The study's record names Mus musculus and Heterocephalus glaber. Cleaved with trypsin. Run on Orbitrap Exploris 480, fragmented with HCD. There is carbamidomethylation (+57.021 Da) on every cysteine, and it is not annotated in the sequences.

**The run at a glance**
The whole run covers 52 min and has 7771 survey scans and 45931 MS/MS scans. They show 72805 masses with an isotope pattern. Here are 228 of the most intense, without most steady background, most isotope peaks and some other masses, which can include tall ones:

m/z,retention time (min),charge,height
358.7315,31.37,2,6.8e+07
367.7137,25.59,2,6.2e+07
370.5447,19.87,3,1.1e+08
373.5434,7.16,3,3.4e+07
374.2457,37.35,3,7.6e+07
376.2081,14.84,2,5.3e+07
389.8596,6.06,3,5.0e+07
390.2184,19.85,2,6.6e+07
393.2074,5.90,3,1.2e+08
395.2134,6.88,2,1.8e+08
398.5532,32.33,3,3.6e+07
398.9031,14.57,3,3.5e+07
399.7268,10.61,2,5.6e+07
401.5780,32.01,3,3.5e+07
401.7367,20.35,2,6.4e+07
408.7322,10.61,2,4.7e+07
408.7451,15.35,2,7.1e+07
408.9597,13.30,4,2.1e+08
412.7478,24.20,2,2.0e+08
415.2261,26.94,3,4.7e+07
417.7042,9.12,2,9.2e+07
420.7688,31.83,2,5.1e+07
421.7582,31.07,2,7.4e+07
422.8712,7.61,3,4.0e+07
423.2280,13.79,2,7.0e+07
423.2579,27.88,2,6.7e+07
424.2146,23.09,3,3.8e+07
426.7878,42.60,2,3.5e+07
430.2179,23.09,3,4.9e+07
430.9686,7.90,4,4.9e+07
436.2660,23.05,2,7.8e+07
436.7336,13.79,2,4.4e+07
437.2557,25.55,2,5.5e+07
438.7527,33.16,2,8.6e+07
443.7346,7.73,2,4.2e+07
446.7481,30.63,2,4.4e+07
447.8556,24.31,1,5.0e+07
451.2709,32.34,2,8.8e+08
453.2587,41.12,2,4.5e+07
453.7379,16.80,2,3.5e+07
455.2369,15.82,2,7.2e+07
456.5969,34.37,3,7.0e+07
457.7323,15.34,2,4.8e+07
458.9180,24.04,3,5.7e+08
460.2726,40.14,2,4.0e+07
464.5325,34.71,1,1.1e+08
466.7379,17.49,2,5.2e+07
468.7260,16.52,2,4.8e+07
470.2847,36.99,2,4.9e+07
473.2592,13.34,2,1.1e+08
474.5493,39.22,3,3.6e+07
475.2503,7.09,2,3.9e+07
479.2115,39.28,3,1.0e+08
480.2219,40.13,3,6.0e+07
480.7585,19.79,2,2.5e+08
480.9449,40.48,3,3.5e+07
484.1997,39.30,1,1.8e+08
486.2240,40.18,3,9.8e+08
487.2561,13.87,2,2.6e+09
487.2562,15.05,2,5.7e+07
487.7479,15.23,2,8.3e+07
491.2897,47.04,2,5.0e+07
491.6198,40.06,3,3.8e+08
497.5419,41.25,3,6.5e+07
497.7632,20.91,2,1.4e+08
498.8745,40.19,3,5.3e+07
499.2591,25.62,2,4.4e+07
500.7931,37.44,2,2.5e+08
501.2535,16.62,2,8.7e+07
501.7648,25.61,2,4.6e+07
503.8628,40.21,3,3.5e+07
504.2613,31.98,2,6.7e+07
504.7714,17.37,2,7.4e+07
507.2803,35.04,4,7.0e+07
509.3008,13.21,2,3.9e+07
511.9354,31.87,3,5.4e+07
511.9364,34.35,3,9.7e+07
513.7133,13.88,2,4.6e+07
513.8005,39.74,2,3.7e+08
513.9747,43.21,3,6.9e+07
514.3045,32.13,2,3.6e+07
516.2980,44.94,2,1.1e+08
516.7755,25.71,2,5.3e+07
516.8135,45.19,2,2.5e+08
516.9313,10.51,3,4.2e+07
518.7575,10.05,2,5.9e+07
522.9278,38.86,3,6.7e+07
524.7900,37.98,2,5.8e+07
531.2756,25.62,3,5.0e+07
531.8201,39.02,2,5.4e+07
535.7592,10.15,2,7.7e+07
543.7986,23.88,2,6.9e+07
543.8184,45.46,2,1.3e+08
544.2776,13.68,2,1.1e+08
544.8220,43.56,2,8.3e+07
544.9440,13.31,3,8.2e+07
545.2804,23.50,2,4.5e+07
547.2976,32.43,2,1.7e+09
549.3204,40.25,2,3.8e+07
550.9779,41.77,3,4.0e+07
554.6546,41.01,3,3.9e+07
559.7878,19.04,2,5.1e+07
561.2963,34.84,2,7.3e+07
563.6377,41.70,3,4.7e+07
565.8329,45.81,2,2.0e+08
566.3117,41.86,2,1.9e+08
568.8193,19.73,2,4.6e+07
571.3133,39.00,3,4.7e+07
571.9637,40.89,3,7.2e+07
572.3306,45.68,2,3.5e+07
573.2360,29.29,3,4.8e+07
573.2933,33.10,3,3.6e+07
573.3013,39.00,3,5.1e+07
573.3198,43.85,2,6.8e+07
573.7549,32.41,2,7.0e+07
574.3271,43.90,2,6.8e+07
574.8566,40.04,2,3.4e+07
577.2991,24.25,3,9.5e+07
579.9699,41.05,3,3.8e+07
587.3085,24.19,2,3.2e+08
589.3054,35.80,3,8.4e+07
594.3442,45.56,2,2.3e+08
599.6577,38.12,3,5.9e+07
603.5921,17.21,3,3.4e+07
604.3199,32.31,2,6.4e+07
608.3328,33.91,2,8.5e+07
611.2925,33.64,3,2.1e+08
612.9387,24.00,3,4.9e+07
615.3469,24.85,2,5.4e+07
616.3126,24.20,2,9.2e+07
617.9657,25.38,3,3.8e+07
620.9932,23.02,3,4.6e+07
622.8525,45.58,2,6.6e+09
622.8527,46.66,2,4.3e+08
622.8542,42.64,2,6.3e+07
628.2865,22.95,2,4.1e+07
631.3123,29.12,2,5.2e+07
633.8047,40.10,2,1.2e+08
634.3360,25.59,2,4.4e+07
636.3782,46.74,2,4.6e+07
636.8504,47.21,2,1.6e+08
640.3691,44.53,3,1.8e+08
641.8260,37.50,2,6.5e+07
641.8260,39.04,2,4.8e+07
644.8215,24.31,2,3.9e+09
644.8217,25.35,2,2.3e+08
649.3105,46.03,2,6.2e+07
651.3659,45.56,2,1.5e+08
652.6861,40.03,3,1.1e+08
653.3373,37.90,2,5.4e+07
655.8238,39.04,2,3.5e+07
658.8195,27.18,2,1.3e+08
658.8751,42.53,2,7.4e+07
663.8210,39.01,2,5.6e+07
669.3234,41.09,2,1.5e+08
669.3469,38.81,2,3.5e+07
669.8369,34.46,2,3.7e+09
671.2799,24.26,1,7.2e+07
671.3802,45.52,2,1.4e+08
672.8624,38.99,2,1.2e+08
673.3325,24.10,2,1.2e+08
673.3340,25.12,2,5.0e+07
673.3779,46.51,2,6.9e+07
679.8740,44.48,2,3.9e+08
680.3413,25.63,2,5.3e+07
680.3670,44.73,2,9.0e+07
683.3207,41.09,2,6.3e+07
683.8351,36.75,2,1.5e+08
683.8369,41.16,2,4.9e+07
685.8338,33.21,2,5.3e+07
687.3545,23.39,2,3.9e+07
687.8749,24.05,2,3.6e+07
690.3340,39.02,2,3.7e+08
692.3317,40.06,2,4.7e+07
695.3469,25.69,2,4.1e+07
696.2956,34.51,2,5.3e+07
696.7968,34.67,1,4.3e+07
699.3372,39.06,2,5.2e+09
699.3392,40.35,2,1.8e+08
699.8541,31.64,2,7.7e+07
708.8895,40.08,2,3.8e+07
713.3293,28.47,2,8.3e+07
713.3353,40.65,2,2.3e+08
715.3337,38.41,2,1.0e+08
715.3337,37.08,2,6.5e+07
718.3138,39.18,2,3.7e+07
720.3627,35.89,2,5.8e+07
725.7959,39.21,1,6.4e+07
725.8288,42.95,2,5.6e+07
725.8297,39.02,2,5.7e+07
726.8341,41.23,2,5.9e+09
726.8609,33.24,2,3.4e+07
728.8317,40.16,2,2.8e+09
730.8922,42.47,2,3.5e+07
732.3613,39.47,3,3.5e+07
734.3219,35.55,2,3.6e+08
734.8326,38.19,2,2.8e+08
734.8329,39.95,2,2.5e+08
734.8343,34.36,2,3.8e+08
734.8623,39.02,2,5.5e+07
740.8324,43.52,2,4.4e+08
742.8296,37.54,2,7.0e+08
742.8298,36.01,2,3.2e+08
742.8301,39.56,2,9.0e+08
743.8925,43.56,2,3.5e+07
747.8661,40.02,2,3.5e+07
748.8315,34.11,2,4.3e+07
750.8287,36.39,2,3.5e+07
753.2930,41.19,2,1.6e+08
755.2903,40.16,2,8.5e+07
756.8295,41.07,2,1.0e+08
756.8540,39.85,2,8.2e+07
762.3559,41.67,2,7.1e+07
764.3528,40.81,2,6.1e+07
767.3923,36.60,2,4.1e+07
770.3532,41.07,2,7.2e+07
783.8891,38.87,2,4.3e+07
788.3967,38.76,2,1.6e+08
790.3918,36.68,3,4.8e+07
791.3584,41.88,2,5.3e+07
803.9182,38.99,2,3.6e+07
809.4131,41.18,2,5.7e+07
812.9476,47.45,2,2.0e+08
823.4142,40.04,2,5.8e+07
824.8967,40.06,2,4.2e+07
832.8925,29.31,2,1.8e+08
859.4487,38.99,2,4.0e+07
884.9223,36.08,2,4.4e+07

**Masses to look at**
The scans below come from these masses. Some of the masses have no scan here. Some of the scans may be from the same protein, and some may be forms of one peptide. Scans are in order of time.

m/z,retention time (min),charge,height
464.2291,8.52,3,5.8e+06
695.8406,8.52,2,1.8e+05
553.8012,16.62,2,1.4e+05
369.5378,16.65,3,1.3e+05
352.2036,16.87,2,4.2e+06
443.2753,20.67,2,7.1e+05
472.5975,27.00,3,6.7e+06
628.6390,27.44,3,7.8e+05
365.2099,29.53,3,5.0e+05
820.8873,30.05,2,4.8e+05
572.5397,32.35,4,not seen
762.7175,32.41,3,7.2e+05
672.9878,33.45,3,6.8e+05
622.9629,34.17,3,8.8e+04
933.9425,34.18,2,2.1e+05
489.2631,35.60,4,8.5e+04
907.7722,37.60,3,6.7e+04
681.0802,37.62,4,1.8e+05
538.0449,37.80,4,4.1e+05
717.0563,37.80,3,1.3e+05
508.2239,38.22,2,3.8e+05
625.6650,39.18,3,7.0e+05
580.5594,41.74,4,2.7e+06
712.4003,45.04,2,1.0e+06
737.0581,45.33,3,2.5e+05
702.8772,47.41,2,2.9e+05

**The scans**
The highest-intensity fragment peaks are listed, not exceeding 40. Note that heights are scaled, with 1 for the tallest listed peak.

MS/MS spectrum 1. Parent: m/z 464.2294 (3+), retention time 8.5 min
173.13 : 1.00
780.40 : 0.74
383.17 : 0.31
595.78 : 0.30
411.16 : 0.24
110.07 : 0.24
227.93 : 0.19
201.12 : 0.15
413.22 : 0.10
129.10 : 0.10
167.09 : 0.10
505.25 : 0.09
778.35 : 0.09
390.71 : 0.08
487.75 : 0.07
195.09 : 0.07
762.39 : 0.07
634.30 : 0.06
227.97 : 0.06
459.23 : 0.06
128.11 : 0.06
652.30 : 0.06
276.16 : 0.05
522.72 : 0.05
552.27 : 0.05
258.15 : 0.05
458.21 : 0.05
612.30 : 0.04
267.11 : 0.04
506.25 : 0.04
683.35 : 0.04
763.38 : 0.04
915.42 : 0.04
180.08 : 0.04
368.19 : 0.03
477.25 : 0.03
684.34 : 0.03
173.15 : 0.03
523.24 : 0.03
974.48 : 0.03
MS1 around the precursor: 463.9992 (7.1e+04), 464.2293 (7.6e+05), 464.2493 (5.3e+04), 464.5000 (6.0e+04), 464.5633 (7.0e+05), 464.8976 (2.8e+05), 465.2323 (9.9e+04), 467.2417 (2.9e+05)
Peak annotations: 110.07 = immonium H | 129.10 = y1-H2O | 167.09 = int. GH-CO | 173.13 = a2 | 195.09 = int. GH | 201.12 = b2 | 258.15 = y2-H2O | 267.11 = int. HE | 276.16 = y2 | 390.71 = y7++ | 411.16 = int. SEGH | 413.22 = y3 | 459.23 = y8++ | 487.75 = y9++ | 505.25 = int. PAAQH | 552.27 = y10++ | 595.78 = y11++ | 612.30 = y5 | 683.35 = y6 | 762.39 = y7-H2O | 763.38 = y7-NH3 | 780.40 = y7 | 974.48 = y9
Candidate: SLSEGHPAAQHEK
Reliability: very strong, 99%

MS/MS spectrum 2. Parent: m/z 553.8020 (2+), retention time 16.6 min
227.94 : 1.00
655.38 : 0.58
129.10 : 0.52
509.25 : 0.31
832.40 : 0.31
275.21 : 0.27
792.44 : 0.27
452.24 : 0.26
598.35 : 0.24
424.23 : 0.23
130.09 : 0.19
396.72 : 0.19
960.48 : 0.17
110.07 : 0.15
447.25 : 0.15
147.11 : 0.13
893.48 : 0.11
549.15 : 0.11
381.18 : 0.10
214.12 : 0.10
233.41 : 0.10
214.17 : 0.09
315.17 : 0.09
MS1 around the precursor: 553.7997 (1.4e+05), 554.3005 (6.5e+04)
Peak annotations: 110.07 = immonium H | 129.10 = y1-H2O | 130.09 = y1-NH3 | 147.11 = y1 | 214.12 = b3 | 275.21 = y2 | 315.17 = b4 | 396.72 = y7++ | 447.25 = y8++ | 509.25 = b6 | 598.35 = y5 | 655.38 = y6 | 792.44 = y7 | 832.40 = b9 | 893.48 = y8 | 960.48 = b10
Candidate: GGVTHGPPEKK
Reliability: very strong, 99%

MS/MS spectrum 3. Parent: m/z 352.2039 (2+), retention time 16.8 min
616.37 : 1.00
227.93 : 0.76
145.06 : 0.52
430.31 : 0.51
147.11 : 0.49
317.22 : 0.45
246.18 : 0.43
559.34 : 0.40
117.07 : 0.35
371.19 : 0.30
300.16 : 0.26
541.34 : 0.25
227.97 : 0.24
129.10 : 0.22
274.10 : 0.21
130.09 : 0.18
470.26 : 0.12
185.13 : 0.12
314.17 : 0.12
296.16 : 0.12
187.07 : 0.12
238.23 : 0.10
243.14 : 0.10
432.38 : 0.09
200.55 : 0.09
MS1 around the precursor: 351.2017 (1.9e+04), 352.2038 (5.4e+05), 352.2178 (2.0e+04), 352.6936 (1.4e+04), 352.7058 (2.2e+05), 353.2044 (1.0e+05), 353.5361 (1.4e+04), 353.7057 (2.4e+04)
Peak annotations: 117.07 = a2 | 129.10 = y1-H2O | 130.09 = y1-NH3 | 145.06 = b2 | 147.11 = y1 | 185.13 = int. LA | 187.07 = int. GE | 243.14 = int. EL | 246.18 = y2 | 274.10 = b3 | 296.16 = int. ELA-H2O | 300.16 = int. GEL | 314.17 = int. ELA | 317.22 = y3 | 371.19 = int. GELA | 430.31 = y4 | 541.34 = y5-H2O | 559.34 = y5 | 616.37 = y6
Candidate: SGELAVK
Reliability: strong, 95%

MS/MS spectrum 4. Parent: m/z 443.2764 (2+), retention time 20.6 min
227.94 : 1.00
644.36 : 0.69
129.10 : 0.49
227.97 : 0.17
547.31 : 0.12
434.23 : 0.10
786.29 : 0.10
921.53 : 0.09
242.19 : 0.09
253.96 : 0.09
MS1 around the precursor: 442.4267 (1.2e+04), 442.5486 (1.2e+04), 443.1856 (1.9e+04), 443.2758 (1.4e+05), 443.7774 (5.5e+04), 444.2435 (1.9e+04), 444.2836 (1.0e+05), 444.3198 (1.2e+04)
Peak annotations: 129.10 = y1-H2O | 242.19 = b2 | 434.23 = y4 | 547.31 = y5 | 644.36 = y6
Candidate: KLPLGTEK
Reliability: strong, 85%

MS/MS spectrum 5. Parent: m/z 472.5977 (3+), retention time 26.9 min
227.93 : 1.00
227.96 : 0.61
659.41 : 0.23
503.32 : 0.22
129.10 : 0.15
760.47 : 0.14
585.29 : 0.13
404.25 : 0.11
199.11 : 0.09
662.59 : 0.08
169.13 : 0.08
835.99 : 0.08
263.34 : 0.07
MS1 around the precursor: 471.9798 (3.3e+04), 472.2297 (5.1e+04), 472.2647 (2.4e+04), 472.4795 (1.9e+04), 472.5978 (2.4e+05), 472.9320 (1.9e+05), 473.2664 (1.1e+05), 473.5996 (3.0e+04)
Peak annotations: 129.10 = y1-H2O | 199.11 = b2 | 404.25 = y3 | 503.32 = y4 | 585.29 = b6 | 659.41 = y6 | 760.47 = y7
Candidate: TPVTDAATGVVKEK
Reliability: strong, 90%

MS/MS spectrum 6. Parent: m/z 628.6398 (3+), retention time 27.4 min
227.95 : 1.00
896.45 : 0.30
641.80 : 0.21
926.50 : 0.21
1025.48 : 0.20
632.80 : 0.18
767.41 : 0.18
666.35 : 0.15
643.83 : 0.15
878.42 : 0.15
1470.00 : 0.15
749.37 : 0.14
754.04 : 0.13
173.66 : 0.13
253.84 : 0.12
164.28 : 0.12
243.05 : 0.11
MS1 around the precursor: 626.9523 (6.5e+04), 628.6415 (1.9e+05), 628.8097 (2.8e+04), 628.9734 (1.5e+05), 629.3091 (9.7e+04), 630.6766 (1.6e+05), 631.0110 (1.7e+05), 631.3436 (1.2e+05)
Peak annotations: 632.80 = y10-H2O++ | 641.80 = y10++ | 666.35 = y5 | 767.41 = y6 | 878.42 = y15++ | 896.45 = y7 | 1025.48 = y8
Candidate: QATSTLEQEETFEKSR
Reliability: strong, 90%

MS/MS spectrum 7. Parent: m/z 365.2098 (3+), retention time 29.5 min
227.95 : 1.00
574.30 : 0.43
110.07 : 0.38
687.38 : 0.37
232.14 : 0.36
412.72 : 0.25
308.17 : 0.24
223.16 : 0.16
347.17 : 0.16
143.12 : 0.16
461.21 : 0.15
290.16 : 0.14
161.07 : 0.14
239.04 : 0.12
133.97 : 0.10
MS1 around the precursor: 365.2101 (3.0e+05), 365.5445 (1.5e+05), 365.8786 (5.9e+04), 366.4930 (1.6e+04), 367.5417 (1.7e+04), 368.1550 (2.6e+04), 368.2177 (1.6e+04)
Peak annotations: 110.07 = immonium H | 143.12 = a2 | 232.14 = y2 | 308.17 = int. AVH | 347.17 = y3 | 412.72 = y7++ | 461.21 = y4 | 574.30 = y5 | 687.38 = y6
Candidate: VAVHILNN(+0.98)GR
Reliability: very strong, 99%

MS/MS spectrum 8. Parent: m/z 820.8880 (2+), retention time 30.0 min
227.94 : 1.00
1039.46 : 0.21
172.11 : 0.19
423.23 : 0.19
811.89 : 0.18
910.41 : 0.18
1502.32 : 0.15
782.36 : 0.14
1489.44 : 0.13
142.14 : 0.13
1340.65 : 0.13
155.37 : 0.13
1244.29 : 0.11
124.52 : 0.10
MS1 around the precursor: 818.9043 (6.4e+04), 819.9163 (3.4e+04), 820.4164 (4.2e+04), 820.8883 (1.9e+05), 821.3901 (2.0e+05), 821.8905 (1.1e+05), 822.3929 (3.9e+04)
Peak annotations: 172.11 = a2 | 423.23 = y3 | 782.36 = y6 | 811.89 = p-H2O++ | 910.41 = y7 | 1039.46 = y8
Candidate: QATSTLEQEETFEK
Reliability: strong, 90%

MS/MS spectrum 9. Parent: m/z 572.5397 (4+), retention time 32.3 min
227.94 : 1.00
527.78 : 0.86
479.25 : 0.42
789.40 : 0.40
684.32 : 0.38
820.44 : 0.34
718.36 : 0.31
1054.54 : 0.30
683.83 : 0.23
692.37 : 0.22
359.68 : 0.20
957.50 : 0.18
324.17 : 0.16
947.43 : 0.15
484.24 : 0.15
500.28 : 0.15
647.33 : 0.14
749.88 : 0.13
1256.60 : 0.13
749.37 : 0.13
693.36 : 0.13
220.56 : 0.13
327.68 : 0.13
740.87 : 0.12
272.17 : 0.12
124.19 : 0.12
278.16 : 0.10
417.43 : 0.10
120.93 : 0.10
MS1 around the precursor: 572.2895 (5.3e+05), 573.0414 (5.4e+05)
Peak annotations: 324.17 = b5++ | 359.68 = b6++ | 479.25 = y7++ | 500.28 = b4 | 527.78 = y8++ | 647.33 = b5 | 683.83 = y11-H2O++ | 684.32 = y11-NH3++ | 692.37 = y5 | 718.36 = b6 | 740.87 = y12-NH3++ | 749.37 = y12++ | 789.40 = b7 | 820.44 = y6 | 957.50 = y7 | 1054.54 = y8 | 1256.60 = y10
Candidate: IRETM(+15.99)AALQSDPHQQELFR picked at isotope +1
Reliability: very strong, 99%

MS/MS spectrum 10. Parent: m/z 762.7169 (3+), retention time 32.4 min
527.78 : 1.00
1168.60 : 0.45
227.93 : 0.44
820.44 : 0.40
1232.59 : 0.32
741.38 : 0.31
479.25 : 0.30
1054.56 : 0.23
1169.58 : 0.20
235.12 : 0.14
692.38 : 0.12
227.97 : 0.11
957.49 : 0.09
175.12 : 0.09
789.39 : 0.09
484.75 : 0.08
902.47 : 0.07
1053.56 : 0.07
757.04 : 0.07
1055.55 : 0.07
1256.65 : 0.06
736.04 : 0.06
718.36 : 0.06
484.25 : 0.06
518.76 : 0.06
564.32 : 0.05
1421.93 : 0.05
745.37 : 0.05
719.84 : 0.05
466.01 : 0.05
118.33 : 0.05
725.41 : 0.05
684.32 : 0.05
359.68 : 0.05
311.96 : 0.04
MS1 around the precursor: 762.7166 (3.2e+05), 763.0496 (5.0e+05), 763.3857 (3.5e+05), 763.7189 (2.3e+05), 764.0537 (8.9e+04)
Peak annotations: 175.12 = y1 | 235.12 = int. PH | 359.68 = b6++ | 479.25 = y7++ | 518.76 = y8-H2O++ | 527.78 = y8++ | 564.32 = y4 | 684.32 = y11-NH3++ | 692.38 = y5 | 718.36 = b6 | 757.04 = p-NH3+++ | 789.39 = b7 | 820.44 = y6 | 902.47 = b8 | 957.49 = y7 | 1054.56 = y8 | 1168.60 = b11-CH4SO | 1169.58 = y9 | 1232.59 = b11
Candidate: IRETM(+15.99)AALQSDPHQQELFR
Reliability: very strong, 99%

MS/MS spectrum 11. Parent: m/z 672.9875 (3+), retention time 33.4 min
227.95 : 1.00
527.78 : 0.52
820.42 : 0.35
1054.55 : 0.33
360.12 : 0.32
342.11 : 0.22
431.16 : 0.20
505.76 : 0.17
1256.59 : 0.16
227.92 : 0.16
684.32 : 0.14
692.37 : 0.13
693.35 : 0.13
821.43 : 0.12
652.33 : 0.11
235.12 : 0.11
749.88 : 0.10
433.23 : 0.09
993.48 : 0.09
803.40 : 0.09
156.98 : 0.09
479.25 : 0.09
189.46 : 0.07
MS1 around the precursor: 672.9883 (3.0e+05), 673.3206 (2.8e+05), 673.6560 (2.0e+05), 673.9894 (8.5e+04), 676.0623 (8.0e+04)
Compared with scan 10, this peptide measures about 269.19 Da lighter. Recurring here: that scan's y5, y7++, y8 and y8++.
Peak annotations: 235.12 = int. PH | 360.12 = b3-H2O | 431.16 = b4-H2O | 479.25 = y7++ | 527.78 = y8++ | 684.32 = y11-NH3++ | 692.37 = y5 | 803.40 = y6-NH3 | 820.42 = y6 | 1054.55 = y8 | 1256.59 = y10
Candidate: ETM(+15.99)AALQSDPHQQELFR
Reliability: strong, 90%

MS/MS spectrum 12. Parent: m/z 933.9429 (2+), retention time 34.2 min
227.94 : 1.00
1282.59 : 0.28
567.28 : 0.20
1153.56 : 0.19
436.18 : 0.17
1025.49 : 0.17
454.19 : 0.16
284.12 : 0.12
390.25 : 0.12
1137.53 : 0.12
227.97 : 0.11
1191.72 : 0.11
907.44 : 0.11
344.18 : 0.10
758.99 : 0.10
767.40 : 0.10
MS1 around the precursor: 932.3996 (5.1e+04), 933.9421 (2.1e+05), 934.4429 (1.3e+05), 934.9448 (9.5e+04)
Peak annotations: 284.12 = b3 | 344.18 = int. TLE | 390.25 = y3 | 454.19 = b5-H2O | 567.28 = b6-H2O | 767.40 = y6 | 1025.49 = y8 | 1282.59 = y10
Candidate: (-17.03)-QATSTLEQEETFEKSR
Reliability: strong, 90%

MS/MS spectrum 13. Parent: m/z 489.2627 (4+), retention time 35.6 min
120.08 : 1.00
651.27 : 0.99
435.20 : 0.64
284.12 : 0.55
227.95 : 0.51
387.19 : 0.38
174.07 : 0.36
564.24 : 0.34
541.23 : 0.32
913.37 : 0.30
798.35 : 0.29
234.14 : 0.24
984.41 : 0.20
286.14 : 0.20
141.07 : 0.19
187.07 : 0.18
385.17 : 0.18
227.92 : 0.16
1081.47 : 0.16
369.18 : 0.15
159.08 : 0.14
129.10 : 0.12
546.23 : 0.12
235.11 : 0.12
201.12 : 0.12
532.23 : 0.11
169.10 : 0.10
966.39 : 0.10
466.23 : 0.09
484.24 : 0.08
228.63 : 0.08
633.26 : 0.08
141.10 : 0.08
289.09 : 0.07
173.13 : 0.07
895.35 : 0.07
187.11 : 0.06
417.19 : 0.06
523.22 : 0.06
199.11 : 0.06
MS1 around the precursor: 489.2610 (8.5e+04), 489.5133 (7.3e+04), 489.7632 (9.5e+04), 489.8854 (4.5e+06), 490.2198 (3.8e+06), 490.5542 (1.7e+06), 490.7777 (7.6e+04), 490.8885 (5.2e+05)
Peak annotations: none made
Candidate: no reliable match

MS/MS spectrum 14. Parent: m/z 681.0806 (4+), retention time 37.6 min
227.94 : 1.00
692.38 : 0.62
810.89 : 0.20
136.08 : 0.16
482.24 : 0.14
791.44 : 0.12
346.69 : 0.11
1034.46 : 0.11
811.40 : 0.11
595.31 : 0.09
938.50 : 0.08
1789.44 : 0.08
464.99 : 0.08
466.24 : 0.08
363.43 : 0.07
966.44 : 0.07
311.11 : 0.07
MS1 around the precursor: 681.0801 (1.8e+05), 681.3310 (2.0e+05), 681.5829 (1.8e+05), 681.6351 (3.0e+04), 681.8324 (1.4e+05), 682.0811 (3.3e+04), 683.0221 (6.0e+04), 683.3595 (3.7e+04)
Peak annotations: 136.08 = immonium Y | 311.11 = int. YM(+15.99) | 346.69 = y6++ | 466.24 = b4 | 482.24 = y4 | 692.38 = y6 | 791.44 = y7 | 810.89 = b15++ | 938.50 = y8
Candidate: HSLQSGEEKENLPGNYM(+15.99)VPIYSGR
Reliability: strong, 90%

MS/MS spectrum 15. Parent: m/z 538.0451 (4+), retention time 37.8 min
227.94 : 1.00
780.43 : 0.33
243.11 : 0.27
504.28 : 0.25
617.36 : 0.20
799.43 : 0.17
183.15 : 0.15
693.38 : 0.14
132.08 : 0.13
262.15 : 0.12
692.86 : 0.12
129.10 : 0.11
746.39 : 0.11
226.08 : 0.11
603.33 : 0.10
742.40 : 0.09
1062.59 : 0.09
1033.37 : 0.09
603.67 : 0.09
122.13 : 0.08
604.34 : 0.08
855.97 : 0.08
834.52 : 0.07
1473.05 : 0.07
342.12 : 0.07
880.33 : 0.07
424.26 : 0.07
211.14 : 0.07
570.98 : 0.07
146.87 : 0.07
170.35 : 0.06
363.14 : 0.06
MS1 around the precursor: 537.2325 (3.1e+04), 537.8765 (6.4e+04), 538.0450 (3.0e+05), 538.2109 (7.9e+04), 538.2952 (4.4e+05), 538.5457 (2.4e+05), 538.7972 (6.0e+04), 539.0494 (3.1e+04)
Peak annotations: 183.15 = int. PI-CO | 211.14 = int. PI | 226.08 = b2-NH3 | 243.11 = b2 | 262.15 = y2 | 424.26 = int. VPIN | 504.28 = y4 | 570.98 = y15+++ | 603.33 = y16+++ | 617.36 = y5 | 692.86 = y12++ | 742.40 = y13++ | 780.43 = y6 | 799.43 = y14++ | 855.97 = y15++ | 1062.59 = y9
Candidate: NQVPINVHANPGKYIIESR
Reliability: very strong, 99%

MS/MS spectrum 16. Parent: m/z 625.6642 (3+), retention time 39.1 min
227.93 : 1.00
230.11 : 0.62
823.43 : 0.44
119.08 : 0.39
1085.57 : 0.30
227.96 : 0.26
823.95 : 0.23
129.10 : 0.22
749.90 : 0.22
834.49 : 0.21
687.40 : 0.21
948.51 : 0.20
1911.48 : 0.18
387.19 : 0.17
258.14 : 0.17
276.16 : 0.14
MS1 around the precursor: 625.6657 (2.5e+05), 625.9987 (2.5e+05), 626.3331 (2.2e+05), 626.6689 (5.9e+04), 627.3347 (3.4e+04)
Peak annotations: 129.10 = y1-H2O | 230.11 = b2 | 258.14 = y2-H2O | 276.16 = y2 | 387.19 = y3-NH3 | 687.40 = y6 | 749.90 = y13++ | 823.43 = y14++ | 834.49 = y7 | 948.51 = y8 | 1085.57 = y9
Candidate: TQFGDKIHNFGLIQEK
Reliability: strong, 90%

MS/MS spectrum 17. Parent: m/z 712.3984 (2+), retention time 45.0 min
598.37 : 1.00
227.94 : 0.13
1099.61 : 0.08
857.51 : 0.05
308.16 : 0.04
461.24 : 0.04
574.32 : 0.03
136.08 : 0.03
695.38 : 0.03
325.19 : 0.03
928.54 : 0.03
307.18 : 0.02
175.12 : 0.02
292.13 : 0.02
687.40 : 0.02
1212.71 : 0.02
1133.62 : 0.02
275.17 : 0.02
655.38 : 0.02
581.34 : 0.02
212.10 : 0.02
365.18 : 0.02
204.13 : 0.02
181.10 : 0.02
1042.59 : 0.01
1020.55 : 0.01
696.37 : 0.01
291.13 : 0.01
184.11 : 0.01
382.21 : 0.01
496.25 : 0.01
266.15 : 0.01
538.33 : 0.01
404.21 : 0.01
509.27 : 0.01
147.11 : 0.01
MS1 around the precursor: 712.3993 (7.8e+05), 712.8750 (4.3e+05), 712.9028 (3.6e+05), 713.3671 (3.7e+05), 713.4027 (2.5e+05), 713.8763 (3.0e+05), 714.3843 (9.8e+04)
Peak annotations: 147.11 = y1 | 184.11 = a2 | 204.13 = y2 | 212.10 = b2 | 275.17 = y3 | 307.18 = b3-H2O | 308.16 = b3-NH3 | 325.19 = b3 | 365.18 = b4-NH3 | 382.21 = b4 | 404.21 = y4 | 461.24 = y5 | 496.25 = b5 | 574.32 = y6 | 655.38 = y14++ | 687.40 = y7 | 857.51 = y9 | 928.54 = y10 | 1042.59 = y11 | 1099.61 = y12 | 1212.71 = y13
Candidate: NPLGNAGLLLGEAGK
Reliability: very strong, 99%

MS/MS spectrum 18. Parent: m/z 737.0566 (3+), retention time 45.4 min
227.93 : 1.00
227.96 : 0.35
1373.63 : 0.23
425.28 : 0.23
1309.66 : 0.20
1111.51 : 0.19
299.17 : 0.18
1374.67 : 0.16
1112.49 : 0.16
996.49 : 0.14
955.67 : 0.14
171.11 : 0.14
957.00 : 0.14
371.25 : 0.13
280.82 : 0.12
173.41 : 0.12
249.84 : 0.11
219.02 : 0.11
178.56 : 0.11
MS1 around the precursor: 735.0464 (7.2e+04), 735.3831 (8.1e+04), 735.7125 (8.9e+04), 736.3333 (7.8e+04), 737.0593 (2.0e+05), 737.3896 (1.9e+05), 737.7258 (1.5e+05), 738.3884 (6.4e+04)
Peak annotations: 171.11 = b2 | 299.17 = b3 | 425.28 = int. PTLL | 996.49 = y9 | 1111.51 = y10 | 1373.63 = y12
Candidate: IGQPTLLLYVDAGSETM(+15.99)TKR
Reliability: strong, 90%

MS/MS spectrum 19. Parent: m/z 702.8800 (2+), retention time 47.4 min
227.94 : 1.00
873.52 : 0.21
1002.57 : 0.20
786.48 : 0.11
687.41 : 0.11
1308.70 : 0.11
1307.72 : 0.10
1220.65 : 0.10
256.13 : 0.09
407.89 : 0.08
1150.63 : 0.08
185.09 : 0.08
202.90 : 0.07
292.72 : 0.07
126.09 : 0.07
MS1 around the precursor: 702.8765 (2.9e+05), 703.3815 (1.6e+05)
Peak annotations: 185.09 = b2 | 256.13 = b3 | 687.41 = y6 | 786.48 = y7 | 873.52 = y8 | 1002.57 = y9 | 1220.65 = y11 | 1307.72 = y12
Candidate: PSAFESVVQSVVR
Reliability: very strong, 99%

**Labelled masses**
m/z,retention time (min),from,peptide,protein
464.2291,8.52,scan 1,SLSEGHPAAQHEK,"Very long-chain specific acyl-CoA dehydrogenase, mitochondrial (G5B5A2)"
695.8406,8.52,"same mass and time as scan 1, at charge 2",SLSEGHPAAQHEK,"Very long-chain specific acyl-CoA dehydrogenase, mitochondrial (G5B5A2)"
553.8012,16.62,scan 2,GGVTHGPPEKK,"Very long-chain specific acyl-CoA dehydrogenase, mitochondrial (G5B5A2)"
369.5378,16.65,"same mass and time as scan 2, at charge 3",GGVTHGPPEKK,"Very long-chain specific acyl-CoA dehydrogenase, mitochondrial (G5B5A2)"
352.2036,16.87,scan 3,SGELAVK,"Very long-chain specific acyl-CoA dehydrogenase, mitochondrial (G5B5A2)"
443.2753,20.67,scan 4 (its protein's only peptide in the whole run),KLPLGTEK,Prosaposin (G5C2I8) (rests on one peptide)
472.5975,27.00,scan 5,TPVTDAATGVVKEK,"Very long-chain specific acyl-CoA dehydrogenase, mitochondrial (G5B5A2)"
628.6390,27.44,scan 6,QATSTLEQEETFEKSR,Myom1
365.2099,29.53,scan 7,VAVHILNN(+0.98)GR,"Very long-chain specific acyl-CoA dehydrogenase, mitochondrial (G5B5A2)"
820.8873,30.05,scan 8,QATSTLEQEETFEK,Myom1
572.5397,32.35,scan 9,IRETM(+15.99)AALQSDPHQQELFR picked at isotope +1,"Very long-chain specific acyl-CoA dehydrogenase, mitochondrial (G5B5A2)"
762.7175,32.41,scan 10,IRETM(+15.99)AALQSDPHQQELFR,"Very long-chain specific acyl-CoA dehydrogenase, mitochondrial (G5B5A2)"
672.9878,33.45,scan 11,ETM(+15.99)AALQSDPHQQELFR,"Very long-chain specific acyl-CoA dehydrogenase, mitochondrial (G5B5A2)"
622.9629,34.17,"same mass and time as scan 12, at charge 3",(-17.03)-QATSTLEQEETFEKSR,Myom1
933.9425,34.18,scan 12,(-17.03)-QATSTLEQEETFEKSR,Myom1
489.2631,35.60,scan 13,no label,-
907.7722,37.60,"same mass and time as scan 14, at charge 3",HSLQSGEEKENLPGNYM(+15.99)VPIYSGR,Myom1
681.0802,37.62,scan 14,HSLQSGEEKENLPGNYM(+15.99)VPIYSGR,Myom1
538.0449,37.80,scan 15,NQVPINVHANPGKYIIESR,Myom1
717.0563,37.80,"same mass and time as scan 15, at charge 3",NQVPINVHANPGKYIIESR,Myom1
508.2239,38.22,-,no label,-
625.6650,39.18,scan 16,TQFGDKIHNFGLIQEK,"Very long-chain specific acyl-CoA dehydrogenase, mitochondrial (G5B5A2)"
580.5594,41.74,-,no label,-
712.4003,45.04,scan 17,NPLGNAGLLLGEAGK,"Very long-chain specific acyl-CoA dehydrogenase, mitochondrial (G5B5A2)"
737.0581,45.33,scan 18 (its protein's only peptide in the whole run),IGQPTLLLYVDAGSETM(+15.99)TKR,Ak1 (rests on one peptide)
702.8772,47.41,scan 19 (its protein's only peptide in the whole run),PSAFESVVQSVVR,Gsdmd (rests on one peptide)

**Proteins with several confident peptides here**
- Scans 1, 2, 3, 5, 7, 9, 10, 11, 16 and 17: 9 peptides of Very long-chain specific acyl-CoA dehydrogenase, mitochondrial (GW7_13804, G5B5A2, Heterocephalus glaber). These scans cover residues 275-288, 299-309, 342-351, 377-392, 503-517, 542-548, 598-610 and 624-642 of its 665 residues.
- Scans 6, 8, 12, 14 and 15: 4 peptides of Myomesin-1 (Myom1, A0AAX6PJL4, Heterocephalus glaber). These scans cover residues 120-143, 194-209 and 281-299 of its 1658 residues.